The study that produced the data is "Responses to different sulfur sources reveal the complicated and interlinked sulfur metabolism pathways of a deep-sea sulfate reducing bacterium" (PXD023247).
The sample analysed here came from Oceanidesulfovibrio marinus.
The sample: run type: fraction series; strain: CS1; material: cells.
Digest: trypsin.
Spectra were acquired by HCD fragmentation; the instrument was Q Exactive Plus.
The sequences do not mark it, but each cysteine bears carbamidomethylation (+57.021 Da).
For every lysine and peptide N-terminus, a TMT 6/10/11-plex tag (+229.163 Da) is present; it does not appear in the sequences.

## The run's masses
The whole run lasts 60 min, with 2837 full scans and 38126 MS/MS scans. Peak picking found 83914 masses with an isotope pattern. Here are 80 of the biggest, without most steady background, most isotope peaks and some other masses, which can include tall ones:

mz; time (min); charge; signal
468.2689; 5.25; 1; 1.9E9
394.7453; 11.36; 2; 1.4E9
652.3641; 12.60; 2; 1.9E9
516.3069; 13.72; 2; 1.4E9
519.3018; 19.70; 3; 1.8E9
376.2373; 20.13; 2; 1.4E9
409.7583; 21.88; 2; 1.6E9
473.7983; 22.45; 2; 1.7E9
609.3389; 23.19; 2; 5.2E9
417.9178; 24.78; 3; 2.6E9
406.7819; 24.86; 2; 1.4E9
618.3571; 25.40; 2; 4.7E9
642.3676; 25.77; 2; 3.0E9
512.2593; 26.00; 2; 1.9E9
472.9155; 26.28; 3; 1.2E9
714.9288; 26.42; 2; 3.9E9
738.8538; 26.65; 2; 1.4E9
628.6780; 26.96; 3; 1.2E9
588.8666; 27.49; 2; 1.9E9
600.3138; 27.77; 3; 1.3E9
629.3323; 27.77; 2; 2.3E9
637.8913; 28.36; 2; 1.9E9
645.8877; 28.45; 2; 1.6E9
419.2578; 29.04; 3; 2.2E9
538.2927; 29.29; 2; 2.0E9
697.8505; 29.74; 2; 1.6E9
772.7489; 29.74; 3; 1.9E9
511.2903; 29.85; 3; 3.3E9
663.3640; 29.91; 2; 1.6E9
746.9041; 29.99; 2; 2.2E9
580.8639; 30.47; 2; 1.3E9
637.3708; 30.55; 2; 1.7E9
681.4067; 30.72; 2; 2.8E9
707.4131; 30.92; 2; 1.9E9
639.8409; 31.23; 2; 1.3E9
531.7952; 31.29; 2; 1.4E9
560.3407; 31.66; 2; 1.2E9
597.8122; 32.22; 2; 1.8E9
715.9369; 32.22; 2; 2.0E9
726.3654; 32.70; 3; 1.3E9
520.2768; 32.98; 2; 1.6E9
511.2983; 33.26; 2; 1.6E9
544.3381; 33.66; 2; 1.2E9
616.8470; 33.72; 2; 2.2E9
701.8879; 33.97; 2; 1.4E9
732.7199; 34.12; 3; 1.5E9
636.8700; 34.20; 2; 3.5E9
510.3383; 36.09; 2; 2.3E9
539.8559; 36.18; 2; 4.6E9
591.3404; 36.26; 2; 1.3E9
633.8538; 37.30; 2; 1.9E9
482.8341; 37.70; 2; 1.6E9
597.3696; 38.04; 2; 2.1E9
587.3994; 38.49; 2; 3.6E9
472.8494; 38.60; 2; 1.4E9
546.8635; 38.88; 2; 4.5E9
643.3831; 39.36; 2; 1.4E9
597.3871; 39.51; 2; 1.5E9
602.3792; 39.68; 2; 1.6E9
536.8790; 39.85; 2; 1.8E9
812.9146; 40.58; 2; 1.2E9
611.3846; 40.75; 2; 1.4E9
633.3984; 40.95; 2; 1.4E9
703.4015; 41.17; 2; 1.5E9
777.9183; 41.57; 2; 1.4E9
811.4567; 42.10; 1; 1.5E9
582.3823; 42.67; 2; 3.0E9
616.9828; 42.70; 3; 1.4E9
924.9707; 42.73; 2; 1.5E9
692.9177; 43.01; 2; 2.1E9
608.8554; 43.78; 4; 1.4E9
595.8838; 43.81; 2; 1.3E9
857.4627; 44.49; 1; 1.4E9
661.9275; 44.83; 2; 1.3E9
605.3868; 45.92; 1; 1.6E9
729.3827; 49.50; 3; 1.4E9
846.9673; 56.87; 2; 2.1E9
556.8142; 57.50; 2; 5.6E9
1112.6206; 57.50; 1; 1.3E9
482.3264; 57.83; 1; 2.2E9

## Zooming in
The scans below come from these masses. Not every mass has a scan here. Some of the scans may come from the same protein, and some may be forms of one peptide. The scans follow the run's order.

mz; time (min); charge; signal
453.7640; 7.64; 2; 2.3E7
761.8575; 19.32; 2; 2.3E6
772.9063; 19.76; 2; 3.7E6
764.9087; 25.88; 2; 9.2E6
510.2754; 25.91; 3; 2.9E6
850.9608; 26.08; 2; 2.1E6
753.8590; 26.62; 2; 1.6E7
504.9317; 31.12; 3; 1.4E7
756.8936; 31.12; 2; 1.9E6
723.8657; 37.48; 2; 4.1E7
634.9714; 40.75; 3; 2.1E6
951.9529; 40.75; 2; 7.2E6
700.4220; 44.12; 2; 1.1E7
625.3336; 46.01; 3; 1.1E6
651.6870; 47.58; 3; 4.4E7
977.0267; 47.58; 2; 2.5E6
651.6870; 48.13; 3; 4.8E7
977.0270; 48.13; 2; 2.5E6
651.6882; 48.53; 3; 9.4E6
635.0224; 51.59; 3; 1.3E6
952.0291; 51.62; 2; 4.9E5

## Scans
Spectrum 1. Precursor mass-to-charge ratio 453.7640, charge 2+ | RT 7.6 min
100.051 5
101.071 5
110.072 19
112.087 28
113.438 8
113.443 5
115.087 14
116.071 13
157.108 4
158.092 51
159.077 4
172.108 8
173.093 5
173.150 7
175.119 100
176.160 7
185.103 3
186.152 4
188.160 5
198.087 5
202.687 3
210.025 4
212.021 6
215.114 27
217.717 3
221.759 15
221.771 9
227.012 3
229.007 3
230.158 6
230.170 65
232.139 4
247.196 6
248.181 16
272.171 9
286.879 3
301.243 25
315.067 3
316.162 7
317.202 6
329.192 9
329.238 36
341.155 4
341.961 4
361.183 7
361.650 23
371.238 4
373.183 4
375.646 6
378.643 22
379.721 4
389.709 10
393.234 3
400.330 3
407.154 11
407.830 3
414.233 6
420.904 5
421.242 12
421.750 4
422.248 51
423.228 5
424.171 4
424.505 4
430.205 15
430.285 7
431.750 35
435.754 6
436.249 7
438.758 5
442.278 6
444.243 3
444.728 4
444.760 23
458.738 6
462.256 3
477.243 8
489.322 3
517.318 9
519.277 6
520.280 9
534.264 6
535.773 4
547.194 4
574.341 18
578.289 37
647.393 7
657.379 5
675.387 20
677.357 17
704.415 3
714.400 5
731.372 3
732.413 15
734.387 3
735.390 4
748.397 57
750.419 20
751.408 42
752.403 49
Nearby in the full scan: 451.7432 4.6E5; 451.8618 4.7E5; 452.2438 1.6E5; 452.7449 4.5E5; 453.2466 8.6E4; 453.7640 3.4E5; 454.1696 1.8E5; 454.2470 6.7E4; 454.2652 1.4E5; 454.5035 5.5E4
Ion assignments: y1 175.119, y2 232.139, y5 477.243, y6 578.289, b1 329.238, b2 430.285, b3 517.318, b4 574.341, b5 675.387, b6 732.413, y1-H2O 157.108, y1-NH3 158.092, y2-NH3 215.114, y3-NH3 316.162, y4-NH3 373.183, b5-H2O 657.379, b6-H2O 714.400, a1 301.243, a3 489.322, a5 647.393, a6 704.415, prec-H2O(2+) 444.760, immonium R-NH3 112.087, tag ion 230.170
ID: VTSGTGR, 98%
Source protein: Small ribosomal subunit protein uS9 (rpsI, A0A6P1ZQ56)

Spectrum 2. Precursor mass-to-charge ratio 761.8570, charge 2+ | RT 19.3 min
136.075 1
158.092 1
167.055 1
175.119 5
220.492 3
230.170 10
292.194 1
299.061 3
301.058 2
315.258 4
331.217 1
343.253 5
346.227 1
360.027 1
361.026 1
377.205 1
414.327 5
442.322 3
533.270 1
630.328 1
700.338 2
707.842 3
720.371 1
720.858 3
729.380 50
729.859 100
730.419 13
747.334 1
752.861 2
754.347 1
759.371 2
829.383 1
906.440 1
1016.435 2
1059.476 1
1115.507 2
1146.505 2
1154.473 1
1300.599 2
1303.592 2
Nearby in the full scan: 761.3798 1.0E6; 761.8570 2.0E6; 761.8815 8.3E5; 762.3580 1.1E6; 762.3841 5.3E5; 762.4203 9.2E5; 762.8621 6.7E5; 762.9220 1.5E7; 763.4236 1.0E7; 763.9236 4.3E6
Ion assignments: y1 175.119, y6 700.338, y7 829.383, y9 1059.476, y10 1146.505, b1 377.205, y1-NH3 158.092, b4-CH4SO 630.328, b5-CH4SO 759.371, b6-CH4SO 906.440, prec-CH4SO(2+) 729.859, immonium Y 136.075, tag ion 230.170
ID: M[Oxidation]STEEFYGTGR, 90%
Source protein: Small ribosomal subunit protein uS9 (rpsI, A0A6P1ZQ56)

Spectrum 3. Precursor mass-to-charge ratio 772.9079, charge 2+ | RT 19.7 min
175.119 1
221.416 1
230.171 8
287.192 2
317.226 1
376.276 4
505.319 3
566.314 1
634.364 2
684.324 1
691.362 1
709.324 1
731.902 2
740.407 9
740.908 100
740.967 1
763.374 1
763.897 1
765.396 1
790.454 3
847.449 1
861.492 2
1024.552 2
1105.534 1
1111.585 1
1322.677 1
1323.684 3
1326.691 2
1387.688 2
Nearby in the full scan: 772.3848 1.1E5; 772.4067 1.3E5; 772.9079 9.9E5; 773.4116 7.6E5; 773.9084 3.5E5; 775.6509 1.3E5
Ion assignments: y1 376.276, y2 505.319, y3 634.364, y5 790.454, y6 861.492, y7 1024.552, y8 1111.585, b1 287.192, b4 684.324, b5-CH4SO 691.362, b7-CH4SO 847.449, b9-CH4SO 1105.534, prec-CH4SO(2+) 740.908, prec-H2O(2+) 763.897, tag ion 230.171
ID: GM[Oxidation]SYAGVEEK, 90%
Source protein: Acyl-CoA thioesterase (DQK91_00450, A0A6P1ZM70)

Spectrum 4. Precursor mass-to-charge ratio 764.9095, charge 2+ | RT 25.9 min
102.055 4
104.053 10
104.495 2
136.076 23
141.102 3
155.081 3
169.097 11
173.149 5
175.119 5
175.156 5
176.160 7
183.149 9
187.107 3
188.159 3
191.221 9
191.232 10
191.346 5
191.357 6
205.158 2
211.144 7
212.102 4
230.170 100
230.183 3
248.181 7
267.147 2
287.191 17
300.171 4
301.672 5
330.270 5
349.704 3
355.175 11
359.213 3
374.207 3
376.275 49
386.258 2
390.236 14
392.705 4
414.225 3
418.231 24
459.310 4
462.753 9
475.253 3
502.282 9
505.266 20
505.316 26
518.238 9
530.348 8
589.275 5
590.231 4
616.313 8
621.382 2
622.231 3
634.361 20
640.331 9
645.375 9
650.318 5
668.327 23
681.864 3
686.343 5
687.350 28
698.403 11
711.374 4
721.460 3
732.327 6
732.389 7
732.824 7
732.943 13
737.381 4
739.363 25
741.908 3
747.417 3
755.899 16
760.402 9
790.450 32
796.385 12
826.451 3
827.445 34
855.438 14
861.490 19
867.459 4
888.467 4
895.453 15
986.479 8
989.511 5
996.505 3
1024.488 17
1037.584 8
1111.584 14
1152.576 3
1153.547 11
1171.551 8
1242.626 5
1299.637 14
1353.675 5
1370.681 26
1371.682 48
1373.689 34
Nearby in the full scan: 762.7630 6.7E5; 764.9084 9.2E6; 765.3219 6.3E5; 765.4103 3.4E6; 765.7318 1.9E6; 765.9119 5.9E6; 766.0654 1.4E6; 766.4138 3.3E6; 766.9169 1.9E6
Relative to scan 3, this peptide measures about 16.00 Da lighter. Recurring here: that scan's b1, y1, y2, y3, y5, y6 and y8. Moved by the same mass: scan 3's b4 to 668.327.
Ion assignments: y1 376.275, y2 505.316, y3 634.361, y5 790.450, y6 861.490, y8 1111.584, y9 1242.626, b1 287.191, b2 418.231, b3 505.266, b4 668.327, b5 739.363, b6 796.385, b7 895.453, b8 1024.488, b9 1153.547, b4-H2O 650.318, a2 390.236, a4 640.331, a5 711.374, a7 867.459, a8 996.505, prec-H2O(2+) 755.899, immonium E 102.055, immonium M 104.053, immonium Y 136.076, tag ion 230.170
ID: GMSYAGVEEK, 99%
Source protein: Acyl-CoA thioesterase (DQK91_00450, A0A6P1ZM70)

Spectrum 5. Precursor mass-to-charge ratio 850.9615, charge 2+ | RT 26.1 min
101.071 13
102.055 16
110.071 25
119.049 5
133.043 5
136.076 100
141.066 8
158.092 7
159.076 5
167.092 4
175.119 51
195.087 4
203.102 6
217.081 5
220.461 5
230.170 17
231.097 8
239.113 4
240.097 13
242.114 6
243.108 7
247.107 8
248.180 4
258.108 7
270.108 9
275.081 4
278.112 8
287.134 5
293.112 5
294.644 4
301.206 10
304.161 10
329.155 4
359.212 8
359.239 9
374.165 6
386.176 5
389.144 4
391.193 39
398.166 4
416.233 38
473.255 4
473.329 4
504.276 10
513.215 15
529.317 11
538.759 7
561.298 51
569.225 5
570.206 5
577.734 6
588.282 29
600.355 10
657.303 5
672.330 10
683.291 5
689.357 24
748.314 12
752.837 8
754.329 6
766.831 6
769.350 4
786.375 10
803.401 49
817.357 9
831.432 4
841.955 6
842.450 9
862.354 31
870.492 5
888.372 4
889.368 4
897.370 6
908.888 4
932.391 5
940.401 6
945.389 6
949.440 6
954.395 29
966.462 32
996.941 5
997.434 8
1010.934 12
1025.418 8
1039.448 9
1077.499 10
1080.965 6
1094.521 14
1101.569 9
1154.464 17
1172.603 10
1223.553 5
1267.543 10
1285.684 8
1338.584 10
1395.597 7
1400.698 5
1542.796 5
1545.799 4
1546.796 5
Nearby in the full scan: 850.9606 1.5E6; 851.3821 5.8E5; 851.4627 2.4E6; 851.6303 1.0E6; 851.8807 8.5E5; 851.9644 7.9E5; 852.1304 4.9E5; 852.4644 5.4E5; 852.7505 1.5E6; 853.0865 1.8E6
Ion assignments: y1 175.119, y3 359.239, y8 831.432, y12 1101.569, y13 1172.603, y14 1285.684, b1 301.206, b2 416.233, b3 529.317, b4 600.355, b8 870.492, y1-NH3 158.092, prec-H2O(2+) 841.955, prec-NH3(2+) 842.450, immonium Q 101.071, immonium E 102.055, tag ion 230.170
ID: AN[Deamidated]IAGGGVSGQAEALR, 80%
Source protein: Small ribosomal subunit protein uS9 (rpsI, A0A6P1ZQ56), if the peptide is right

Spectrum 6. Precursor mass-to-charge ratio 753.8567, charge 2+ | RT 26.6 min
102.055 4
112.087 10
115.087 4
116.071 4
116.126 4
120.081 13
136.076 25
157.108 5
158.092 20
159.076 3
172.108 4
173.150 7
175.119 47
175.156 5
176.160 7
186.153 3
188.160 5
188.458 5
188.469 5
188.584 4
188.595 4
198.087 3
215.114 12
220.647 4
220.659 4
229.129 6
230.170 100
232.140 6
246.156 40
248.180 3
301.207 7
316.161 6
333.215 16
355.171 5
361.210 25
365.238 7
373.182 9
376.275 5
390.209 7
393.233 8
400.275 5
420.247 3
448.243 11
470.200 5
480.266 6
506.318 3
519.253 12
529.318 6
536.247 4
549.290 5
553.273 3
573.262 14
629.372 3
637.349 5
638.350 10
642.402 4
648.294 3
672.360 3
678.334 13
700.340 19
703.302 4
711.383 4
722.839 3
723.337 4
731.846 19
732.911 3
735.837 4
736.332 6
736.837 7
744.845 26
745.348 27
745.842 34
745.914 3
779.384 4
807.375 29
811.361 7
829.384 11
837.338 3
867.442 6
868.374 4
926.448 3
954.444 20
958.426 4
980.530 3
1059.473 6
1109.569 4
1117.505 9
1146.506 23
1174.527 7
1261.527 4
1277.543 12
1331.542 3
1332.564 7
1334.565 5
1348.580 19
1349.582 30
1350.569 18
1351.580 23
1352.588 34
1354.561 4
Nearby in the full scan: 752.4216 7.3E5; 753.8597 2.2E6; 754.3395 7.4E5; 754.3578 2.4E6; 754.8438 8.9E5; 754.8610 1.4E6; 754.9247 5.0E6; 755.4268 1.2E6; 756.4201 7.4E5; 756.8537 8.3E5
Relative to scan 2, the neutral mass is about 16.00 Da lighter. The peaks in common include that scan's y1, y6, y7, y9 and y10. Moved by the same mass: scan 2's b1 to 361.210.
Ion assignments: y1 175.119, y2 232.140, y4 390.209, y5 553.273, y6 700.340, y7 829.384, y8 958.426, y9 1059.473, y10 1146.506, b1 361.210, b2 448.243, b3 549.290, b4 678.334, b5 807.375, b6 954.444, b7 1117.505, b8 1174.527, y1-H2O 157.108, y1-NH3 158.092, y2-NH3 215.114, y3-NH3 316.161, y4-NH3 373.182, y5-NH3 536.247, a1 333.215, a2 420.247, a5 779.384, a6 926.448, prec-NH3(2+) 745.348, immonium E 102.055, immonium R-NH3 112.087, immonium F 120.081, immonium Y 136.076, tag ion 230.170
ID: MSTEEFYGTGR, 99%
Source protein: Small ribosomal subunit protein uS9 (rpsI, A0A6P1ZQ56)

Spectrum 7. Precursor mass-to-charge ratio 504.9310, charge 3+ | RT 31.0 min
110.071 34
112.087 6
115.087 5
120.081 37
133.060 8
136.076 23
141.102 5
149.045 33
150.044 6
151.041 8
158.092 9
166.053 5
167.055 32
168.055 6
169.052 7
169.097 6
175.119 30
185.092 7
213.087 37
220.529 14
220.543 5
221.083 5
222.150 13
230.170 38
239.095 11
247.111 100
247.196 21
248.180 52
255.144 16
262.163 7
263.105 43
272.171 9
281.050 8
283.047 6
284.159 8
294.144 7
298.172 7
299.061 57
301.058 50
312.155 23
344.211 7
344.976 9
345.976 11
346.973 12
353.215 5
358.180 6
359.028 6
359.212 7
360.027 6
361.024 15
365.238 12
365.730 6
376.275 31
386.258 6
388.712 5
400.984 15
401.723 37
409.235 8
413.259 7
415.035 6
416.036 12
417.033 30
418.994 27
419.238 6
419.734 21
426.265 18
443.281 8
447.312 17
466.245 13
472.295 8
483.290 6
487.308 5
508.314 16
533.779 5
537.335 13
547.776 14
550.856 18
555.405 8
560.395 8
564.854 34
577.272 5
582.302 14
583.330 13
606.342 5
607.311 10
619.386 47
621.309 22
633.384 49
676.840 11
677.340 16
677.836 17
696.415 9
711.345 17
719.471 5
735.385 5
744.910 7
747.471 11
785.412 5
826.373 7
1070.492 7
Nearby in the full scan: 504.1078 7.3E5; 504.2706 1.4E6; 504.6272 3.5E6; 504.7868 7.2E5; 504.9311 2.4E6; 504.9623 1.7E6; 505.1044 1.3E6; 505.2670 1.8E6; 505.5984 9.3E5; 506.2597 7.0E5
Ion assignments: y1 175.119, y2 272.171, y3 419.238, y4 582.302, y5 711.345, y6 826.373, y8 1070.492, b2(2+) 222.150, b4(2+) 344.211, b5(2+) 401.723, b6(2+) 466.245, b7(2+) 547.776, b8(2+) 621.309, y1-NH3 158.092, y2-NH3 255.144, b2-NH3 426.265, b3-NH3(2+) 262.163, b5-NH3 785.412, immonium R-NH3 112.087, immonium F 120.081, immonium Y 136.076, tag ion 230.170
ID: GRPFDEYFPR, 99%
Source protein: Small ribosomal subunit protein uS9 (rpsI, A0A6P1ZQ56)

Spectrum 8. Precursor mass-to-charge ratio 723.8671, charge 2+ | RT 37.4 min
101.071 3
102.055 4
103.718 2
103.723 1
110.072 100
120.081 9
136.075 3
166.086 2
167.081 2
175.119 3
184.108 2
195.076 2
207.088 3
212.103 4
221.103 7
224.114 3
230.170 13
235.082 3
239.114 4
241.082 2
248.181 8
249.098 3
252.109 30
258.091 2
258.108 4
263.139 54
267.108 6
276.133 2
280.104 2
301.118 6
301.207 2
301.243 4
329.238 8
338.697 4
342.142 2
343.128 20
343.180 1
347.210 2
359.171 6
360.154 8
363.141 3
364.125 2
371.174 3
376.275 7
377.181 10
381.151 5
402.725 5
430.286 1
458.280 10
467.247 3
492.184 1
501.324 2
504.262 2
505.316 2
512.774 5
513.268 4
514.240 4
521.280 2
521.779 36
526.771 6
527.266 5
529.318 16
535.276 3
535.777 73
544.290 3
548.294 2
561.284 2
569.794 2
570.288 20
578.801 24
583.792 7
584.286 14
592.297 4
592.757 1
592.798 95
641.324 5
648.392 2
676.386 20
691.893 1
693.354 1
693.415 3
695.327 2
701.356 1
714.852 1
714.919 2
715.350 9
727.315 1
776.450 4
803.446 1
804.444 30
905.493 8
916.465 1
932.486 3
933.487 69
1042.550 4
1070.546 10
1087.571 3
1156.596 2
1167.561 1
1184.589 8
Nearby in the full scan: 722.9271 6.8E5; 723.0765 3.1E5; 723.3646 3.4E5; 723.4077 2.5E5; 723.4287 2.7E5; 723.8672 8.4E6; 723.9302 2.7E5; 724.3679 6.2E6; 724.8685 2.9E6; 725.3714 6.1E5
Ion assignments: nothing assigned
ID: none found

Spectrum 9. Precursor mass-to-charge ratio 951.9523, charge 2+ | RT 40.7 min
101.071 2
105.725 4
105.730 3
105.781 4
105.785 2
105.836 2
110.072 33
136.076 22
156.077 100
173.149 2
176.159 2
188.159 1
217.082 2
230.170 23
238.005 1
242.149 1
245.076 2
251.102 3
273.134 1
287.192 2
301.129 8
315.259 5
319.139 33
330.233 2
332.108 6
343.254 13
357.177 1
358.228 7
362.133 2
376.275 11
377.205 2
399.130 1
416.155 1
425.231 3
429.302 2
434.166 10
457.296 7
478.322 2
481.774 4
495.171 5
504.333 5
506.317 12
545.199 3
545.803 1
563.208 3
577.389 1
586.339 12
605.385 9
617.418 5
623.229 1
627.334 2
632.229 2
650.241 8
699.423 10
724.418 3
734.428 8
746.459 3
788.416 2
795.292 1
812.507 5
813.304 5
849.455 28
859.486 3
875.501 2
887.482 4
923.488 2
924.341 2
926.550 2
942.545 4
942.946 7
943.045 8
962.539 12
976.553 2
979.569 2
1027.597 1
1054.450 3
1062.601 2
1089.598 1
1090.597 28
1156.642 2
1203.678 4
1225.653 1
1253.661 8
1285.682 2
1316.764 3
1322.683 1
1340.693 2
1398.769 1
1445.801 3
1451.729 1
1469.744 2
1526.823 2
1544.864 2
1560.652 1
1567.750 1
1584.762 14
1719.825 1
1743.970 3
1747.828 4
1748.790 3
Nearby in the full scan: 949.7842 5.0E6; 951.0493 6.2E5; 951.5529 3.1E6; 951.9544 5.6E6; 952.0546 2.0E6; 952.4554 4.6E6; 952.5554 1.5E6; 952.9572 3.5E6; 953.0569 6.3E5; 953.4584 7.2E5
Ion assignments: y1 156.077, y2 319.139, y3 434.166, y4 563.208, y5 650.241, y6 813.304, y8 1054.450, y12 1560.652, b1 343.254, b2 506.317, b3 605.385, b4 734.428, b5 849.455, b6 962.539, b7 1090.597, b8 1253.661, b9 1340.693, b10 1469.744, b11 1584.762, b12 1747.828, y2-H2O 301.129, y3-H2O 416.155, y4-H2O 545.199, y5-H2O 632.229, y6-H2O 795.292, y7-NH3 924.341, b9-H2O 1322.683, b10-H2O 1451.729, a1 315.259, a2 478.322, a3 577.389, a7 1062.601, a12 1719.825, prec-H2O(2+) 942.946, int SE 217.082, int LQ 242.149, int ED 245.076, int YS 251.102, int SED 332.108, int DLQ 357.177, int YSED 495.171, immonium Q 101.071, immonium H 110.072, immonium Y 136.076, tag ion 230.170
ID: LYVEDLQYSEDYH, 99%
Source protein: Menaquinol oxidoreductase (DQK91_17355, A0A6P1ZGE3)
Looks chimeric with: GAVEIINTEELQK/2 at m/z 951.55, with b2 358.228, y1 376.275, b3 457.296, y2 504.333, b4 586.339, y3 617.418, b5 699.423, y4 746.459, b6 812.507, y5 875.501, b7 926.550, y6 976.553, b8 1027.597, b9 1156.642, y8 1203.678, b10 1285.682, y9 1316.764, b11 1398.769, y10 1445.801, b12 1526.823, y11 1544.864

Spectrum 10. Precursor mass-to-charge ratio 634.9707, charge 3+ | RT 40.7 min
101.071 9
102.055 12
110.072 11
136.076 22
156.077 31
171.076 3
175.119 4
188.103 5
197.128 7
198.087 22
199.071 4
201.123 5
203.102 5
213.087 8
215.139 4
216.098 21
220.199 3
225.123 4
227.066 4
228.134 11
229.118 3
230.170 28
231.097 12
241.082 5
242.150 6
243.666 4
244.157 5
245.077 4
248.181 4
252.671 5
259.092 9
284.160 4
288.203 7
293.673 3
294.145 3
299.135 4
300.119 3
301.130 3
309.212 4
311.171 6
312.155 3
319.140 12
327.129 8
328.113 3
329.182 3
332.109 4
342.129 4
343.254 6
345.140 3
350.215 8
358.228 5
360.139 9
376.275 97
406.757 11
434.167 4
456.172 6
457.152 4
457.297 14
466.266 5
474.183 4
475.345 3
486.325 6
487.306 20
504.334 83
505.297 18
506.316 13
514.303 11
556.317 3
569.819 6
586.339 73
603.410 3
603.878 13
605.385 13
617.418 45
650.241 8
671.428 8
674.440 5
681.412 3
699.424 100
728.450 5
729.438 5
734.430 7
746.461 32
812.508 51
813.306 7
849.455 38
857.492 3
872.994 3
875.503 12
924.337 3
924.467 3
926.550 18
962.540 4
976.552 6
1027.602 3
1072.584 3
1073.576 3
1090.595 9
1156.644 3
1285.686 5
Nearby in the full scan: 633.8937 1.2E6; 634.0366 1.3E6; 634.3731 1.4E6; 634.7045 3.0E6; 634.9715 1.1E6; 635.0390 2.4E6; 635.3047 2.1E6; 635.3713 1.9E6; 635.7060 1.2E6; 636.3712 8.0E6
The same neutral mass as scan 9, at another charge and at about the same time. Recurring here: scan 9's b5, b6, b7, y1, y2, y3, y5 and y6.
Ion assignments: y1 156.077, y2 319.140, y3 434.167, y5 650.241, y6 813.306, b1 343.254, b2 506.316, b3 605.385, b4 734.430, b5 849.455, b6 962.540, b7 1090.595, y2-H2O 301.130, y7-NH3 924.337, b7-H2O 1072.584, b7-NH3 1073.576, immonium Q 101.071, immonium E 102.055, immonium H 110.072, immonium Y 136.076, tag ion 230.170
ID: LYVEDLQYSEDYH, 99%
Source protein: Menaquinol oxidoreductase (DQK91_17355, A0A6P1ZGE3)

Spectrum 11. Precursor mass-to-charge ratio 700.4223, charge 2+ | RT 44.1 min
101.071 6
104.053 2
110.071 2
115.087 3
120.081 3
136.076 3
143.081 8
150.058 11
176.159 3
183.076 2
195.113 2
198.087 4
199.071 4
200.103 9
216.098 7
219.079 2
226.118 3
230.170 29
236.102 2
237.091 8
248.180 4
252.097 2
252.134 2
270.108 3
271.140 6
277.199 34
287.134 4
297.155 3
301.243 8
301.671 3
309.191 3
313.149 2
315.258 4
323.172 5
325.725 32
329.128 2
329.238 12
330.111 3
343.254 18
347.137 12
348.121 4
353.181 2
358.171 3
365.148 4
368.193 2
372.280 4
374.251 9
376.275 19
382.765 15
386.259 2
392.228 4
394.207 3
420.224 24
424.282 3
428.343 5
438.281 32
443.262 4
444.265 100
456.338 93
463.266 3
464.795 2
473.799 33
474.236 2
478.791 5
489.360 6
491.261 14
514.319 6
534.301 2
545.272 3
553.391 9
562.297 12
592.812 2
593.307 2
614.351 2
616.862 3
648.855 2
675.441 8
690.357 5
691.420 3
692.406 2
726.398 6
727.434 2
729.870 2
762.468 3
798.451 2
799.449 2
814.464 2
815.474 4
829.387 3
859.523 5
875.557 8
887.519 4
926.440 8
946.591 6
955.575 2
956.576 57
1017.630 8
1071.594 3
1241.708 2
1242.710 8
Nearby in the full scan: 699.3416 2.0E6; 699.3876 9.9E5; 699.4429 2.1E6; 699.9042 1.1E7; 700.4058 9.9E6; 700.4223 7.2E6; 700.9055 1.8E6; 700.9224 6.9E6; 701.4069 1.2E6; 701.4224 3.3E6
Ion assignments: y1 376.275, y2 489.360, y3 675.441, y4 762.468, y5 859.523, y6 956.576, y6(2+) 478.791, y7 1071.594, b1 329.238, b2 444.265, a1 301.243, prec-H2O(2+) 691.420, tag ion 230.170
ID: VDPPSWLK, 99%
Source protein: Menaquinol oxidoreductase (DQK91_17355, A0A6P1ZGE3)

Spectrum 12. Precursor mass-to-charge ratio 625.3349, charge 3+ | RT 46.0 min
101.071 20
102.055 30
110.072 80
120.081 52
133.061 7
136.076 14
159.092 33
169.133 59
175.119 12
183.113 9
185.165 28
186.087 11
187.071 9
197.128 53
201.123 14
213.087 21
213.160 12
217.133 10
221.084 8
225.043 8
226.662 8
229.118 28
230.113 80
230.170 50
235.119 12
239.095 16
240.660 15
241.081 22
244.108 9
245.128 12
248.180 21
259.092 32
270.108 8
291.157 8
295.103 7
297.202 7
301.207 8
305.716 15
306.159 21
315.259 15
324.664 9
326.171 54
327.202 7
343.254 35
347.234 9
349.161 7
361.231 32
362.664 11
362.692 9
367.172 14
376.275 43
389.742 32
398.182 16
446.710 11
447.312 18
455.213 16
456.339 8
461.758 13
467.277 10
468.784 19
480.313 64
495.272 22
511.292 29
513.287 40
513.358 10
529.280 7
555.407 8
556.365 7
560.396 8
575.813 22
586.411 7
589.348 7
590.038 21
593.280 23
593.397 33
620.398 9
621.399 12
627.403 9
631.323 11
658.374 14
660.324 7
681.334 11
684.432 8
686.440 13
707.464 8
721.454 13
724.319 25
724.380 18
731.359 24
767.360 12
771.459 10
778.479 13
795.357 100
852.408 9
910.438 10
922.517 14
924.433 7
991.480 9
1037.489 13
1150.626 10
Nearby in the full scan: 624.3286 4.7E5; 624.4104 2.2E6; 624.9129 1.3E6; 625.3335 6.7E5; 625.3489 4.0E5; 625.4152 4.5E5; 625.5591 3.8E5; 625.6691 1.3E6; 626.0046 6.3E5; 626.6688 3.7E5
Ion assignments: y1 133.061, y2 230.113, y3 367.172, y6 724.380, y6(2+) 362.692, y8 910.438, b1 343.254, b2 480.313, b2(2+) 240.660, b3 593.397, b3(2+) 297.202, b4 721.454, b4(2+) 361.231, b5 778.479, b5(2+) 389.742, b7(2+) 511.292, b8 1150.626, b8(2+) 575.813, y2-NH3 213.087, y3-H2O 349.161, a1 315.259, int PFLH 495.272, immonium Q 101.071, immonium E 102.055, immonium H 110.072, immonium F 120.081, immonium W 159.092, tag ion 230.170
ID: IHLQGWGEPFLHPN, 99%
Source protein: Radical SAM protein (DQK91_14220, A0A6P1ZEV5)

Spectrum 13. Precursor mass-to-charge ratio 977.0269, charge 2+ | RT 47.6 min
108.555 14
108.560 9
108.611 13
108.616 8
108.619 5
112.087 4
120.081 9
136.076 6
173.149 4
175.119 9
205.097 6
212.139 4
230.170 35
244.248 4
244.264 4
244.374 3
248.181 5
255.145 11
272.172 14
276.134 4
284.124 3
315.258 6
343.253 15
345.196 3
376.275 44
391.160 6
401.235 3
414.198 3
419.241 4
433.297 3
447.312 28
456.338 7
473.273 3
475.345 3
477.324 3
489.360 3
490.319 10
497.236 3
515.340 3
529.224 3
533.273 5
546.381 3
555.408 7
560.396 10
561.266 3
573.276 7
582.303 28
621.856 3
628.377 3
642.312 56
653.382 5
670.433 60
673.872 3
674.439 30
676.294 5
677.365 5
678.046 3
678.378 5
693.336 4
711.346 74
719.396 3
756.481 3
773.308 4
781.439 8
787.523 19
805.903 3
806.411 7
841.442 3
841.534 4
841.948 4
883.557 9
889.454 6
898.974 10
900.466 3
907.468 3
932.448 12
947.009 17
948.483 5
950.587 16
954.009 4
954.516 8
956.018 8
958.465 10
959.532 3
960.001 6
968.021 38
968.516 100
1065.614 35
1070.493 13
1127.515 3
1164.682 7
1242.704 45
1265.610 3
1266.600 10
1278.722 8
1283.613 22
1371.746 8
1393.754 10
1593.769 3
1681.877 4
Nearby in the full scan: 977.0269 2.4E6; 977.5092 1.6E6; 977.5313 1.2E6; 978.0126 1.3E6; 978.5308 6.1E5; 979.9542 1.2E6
Compared with scan 7, the neutral mass is about 440.27 Da heavier. Shared peaks include scan 7's y1, y2, y3, y4, y5 and y8. Moved by the same mass, divided by the ion's charge: scan 7's b5(2+) to 621.856 (b9(2+) here), b8(2+) to 841.442 (b12(2+) here).
Ion assignments: y1 175.119, y2 272.172, y3 419.241, y4 582.303, y5 711.346, y8 1070.493, y10 1283.613, y10(2+) 642.312, y13(2+) 805.903, b1 343.253, b2 456.338, b3 555.408, b4 670.433, b6 883.557, b9 1242.704, b9(2+) 621.856, b10 1371.746, b12 1681.877, b12(2+) 841.442, y2-NH3 255.145, y5-H2O 693.336, y10-H2O 1265.610, y10-NH3 1266.600, y13-NH3 1593.769, b10-H2O(2+) 677.365, a1 315.258, prec-H2O(2+) 968.021, prec-NH3(2+) 968.516, immonium R-NH3 112.087, immonium F 120.081, immonium Y 136.076, tag ion 230.170, b12(2+) iso1 841.948
ID: ILVN[Deamidated]GRPFDEYFPR, 99%
Source protein: Small ribosomal subunit protein uS9 (rpsI, A0A6P1ZQ56)

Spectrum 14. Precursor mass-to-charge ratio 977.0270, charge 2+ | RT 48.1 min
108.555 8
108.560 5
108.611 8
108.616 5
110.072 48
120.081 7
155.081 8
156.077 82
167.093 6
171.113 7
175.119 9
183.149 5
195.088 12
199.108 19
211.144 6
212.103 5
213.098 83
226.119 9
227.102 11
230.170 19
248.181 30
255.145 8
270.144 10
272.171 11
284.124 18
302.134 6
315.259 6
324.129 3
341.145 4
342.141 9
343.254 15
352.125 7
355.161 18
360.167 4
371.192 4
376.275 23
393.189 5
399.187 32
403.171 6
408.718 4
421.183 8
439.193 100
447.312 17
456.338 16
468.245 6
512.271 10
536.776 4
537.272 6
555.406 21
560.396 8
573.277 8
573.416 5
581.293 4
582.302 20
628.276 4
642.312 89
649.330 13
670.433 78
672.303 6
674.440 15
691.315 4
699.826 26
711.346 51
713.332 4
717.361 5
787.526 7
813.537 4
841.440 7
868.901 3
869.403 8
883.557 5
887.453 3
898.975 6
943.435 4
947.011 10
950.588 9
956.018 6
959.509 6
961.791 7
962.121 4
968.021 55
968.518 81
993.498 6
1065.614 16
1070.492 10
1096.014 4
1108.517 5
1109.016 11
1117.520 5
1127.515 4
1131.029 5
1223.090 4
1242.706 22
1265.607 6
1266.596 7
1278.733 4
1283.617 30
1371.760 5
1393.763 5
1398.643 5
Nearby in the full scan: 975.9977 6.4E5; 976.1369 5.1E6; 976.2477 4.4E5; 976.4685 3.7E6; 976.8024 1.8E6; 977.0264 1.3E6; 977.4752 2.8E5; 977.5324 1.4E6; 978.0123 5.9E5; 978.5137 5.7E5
The same precursor as scan 13. Recurring here: that scan's b12(2+), y1, y2, y4, y5, y8, y10 and y10(2+).
Ion assignments: y1 175.119, y2 272.171, y4 582.302, y5 711.346, y8 1070.492, y10 1283.617, y10(2+) 642.312, y11 1398.643, y11(2+) 699.826, b1 343.254, b2 456.338, b3 555.406, b4 670.433, b6 883.557, b9 1242.706, b12(2+) 841.440, y2-NH3 255.145, y10-H2O 1265.607, y10-NH3 1266.596, y11-NH3(2+) 691.315, a1 315.259, prec-H2O(2+) 968.021, prec-NH3(2+) 968.518, immonium F 120.081, tag ion 230.170
ID: ILVN[Deamidated]GRPFDEYFPR, 99%
Source protein: Small ribosomal subunit protein uS9 (rpsI, A0A6P1ZQ56)

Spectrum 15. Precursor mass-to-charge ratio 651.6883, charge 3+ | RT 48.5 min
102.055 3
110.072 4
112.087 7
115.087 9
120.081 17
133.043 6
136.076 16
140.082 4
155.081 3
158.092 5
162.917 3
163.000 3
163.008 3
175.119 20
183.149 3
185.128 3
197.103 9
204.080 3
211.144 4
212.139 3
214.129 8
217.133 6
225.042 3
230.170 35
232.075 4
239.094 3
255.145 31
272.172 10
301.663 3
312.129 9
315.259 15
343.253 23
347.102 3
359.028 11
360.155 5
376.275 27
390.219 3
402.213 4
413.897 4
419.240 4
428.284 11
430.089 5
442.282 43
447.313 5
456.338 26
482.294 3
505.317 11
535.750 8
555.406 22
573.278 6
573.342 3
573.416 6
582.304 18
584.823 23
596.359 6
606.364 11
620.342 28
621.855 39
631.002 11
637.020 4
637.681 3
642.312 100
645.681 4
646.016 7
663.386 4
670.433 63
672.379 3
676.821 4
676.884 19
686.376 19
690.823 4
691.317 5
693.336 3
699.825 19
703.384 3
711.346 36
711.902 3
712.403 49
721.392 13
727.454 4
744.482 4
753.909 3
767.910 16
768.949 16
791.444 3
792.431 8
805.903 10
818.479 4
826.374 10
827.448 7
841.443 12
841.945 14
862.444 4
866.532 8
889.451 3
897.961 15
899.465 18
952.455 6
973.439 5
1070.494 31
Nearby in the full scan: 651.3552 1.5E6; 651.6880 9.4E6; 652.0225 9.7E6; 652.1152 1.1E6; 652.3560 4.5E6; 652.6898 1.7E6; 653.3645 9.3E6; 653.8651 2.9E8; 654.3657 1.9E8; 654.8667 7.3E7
The same neutral mass as scan 14, in a different charge state and at about the same time. Recurring here: that scan's b12(2+), y1, y2, y4, y5, y8, y10(2+) and y11(2+).
Ion assignments: y1 175.119, y2 272.172, y3 419.240, y4 582.304, y5 711.346, y6 826.374, y7 973.439, y8 1070.494, y8(2+) 535.750, y10(2+) 642.312, y11(2+) 699.825, y13(2+) 805.903, b1 343.253, b2 456.338, b3 555.406, b4 670.433, b5 727.454, b6(2+) 442.282, b9(2+) 621.855, b10(2+) 686.376, b11(2+) 767.910, b12(2+) 841.443, y1-NH3 158.092, y2-NH3 255.145, y3-NH3 402.213, y5-H2O 693.336, y11-H2O(2+) 690.823, y11-NH3(2+) 691.317, b6-NH3 866.532, b7-NH3(2+) 482.294, a1 315.259, prec-H2O(3+) 645.681, prec-NH3(3+) 646.016, int GR 214.129, int PFD 360.155, immonium E 102.055, immonium R-NH3 112.087, immonium F 120.081, immonium Y 136.076, tag ion 230.170, b12(2+) iso1 841.945
ID: ILVN[Deamidated]GRPFDEYFPR, 99%
Source protein: Small ribosomal subunit protein uS9 (rpsI, A0A6P1ZQ56)

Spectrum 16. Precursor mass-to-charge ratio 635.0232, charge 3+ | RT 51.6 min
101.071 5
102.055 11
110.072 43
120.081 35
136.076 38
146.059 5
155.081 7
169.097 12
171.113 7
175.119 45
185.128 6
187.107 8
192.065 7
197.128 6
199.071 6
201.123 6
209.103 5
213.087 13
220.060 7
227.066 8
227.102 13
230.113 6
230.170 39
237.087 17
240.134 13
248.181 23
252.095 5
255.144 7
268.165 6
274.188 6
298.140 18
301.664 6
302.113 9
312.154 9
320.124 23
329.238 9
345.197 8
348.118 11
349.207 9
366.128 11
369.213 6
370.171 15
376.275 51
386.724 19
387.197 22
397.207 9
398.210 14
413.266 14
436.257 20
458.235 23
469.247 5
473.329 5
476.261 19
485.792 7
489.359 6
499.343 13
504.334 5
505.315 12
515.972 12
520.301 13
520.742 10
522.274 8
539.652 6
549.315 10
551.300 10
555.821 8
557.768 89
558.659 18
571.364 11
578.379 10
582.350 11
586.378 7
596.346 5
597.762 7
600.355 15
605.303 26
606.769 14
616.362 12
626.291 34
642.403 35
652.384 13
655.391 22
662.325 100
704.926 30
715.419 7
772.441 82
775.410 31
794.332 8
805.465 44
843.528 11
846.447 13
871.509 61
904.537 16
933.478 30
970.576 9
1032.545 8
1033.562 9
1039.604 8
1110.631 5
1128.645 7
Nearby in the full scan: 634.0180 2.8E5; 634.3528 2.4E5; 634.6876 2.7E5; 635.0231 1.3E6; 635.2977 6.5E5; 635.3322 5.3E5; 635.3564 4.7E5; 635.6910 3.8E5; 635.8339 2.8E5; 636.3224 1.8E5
Ion assignments: y1 175.119, y3 387.197, y4 458.235, y5 605.303, y6 662.325, y7 775.410, y8 846.447, y9 933.478, y10 1032.545, b3 499.343, b4 586.378, b5 715.419, b6 772.441, b7 871.509, b8 970.576, b10 1128.645, y3-NH3 370.171, b9-H2O 1039.604, b10-H2O 1110.631, immonium E 102.055, immonium F 120.081, tag ion 230.170
ID: LGVSEGVVSALGFAPDR, 99%
Source protein: Radical SAM protein (DQK91_14220, A0A6P1ZEV5)

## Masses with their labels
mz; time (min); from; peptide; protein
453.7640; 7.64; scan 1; VTSGTGR; rpsI
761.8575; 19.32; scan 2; M[Oxidation]STEEFYGTGR; rpsI
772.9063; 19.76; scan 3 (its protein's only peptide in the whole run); GM[Oxidation]SYAGVEEK; Acyl-CoA thioesterase (A0A6P1ZM70) (rests on one peptide)
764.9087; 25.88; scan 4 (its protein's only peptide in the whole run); GMSYAGVEEK; Acyl-CoA thioesterase (A0A6P1ZM70) (rests on one peptide)
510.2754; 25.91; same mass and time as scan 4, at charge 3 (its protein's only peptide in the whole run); GMSYAGVEEK; Acyl-CoA thioesterase (A0A6P1ZM70) (rests on one peptide)
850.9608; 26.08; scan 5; AN[Deamidated]IAGGGVSGQAEALR (uncertain); rpsI, if the peptide is right
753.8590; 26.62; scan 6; MSTEEFYGTGR; rpsI
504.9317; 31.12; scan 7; GRPFDEYFPR; rpsI
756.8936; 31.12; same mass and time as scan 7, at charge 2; GRPFDEYFPR; rpsI
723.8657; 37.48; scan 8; no label; -
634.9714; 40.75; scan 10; LYVEDLQYSEDYH; Menaquinol oxidoreductase (A0A6P1ZGE3)
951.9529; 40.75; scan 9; LYVEDLQYSEDYH; Menaquinol oxidoreductase (A0A6P1ZGE3)
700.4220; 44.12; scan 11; VDPPSWLK; Menaquinol oxidoreductase (A0A6P1ZGE3)
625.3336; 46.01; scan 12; IHLQGWGEPFLHPN; Radical SAM protein (A0A6P1ZEV5)
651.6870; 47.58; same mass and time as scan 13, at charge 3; ILVN[Deamidated]GRPFDEYFPR; rpsI
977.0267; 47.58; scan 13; ILVN[Deamidated]GRPFDEYFPR; rpsI
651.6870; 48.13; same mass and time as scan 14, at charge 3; ILVN[Deamidated]GRPFDEYFPR; rpsI
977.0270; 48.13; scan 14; ILVN[Deamidated]GRPFDEYFPR; rpsI
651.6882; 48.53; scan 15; ILVN[Deamidated]GRPFDEYFPR; rpsI
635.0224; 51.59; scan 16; LGVSEGVVSALGFAPDR; Radical SAM protein (A0A6P1ZEV5)
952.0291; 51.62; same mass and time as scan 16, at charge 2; LGVSEGVVSALGFAPDR; Radical SAM protein (A0A6P1ZEV5)

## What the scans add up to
- Scans 1, 2, 6, 7, 13, 14 and 15: 4 peptides of Small ribosomal subunit protein uS9 (rpsI, A0A6P1ZQ56). These scans cover residues 1-11 and 21-41 of its 130 residues. Scan 5 may belong here too.
- Scans 9, 10 and 11: 2 peptides of Menaquinol oxidoreductase (DQK91_17355, A0A6P1ZGE3). These scans cover residues 155-162 and 396-408 of its 408 residues.
- Scans 12 and 16: 2 peptides of Radical SAM protein (DQK91_14220, A0A6P1ZEV5). These scans cover residues 80-93 and 200-216 of its 360 residues.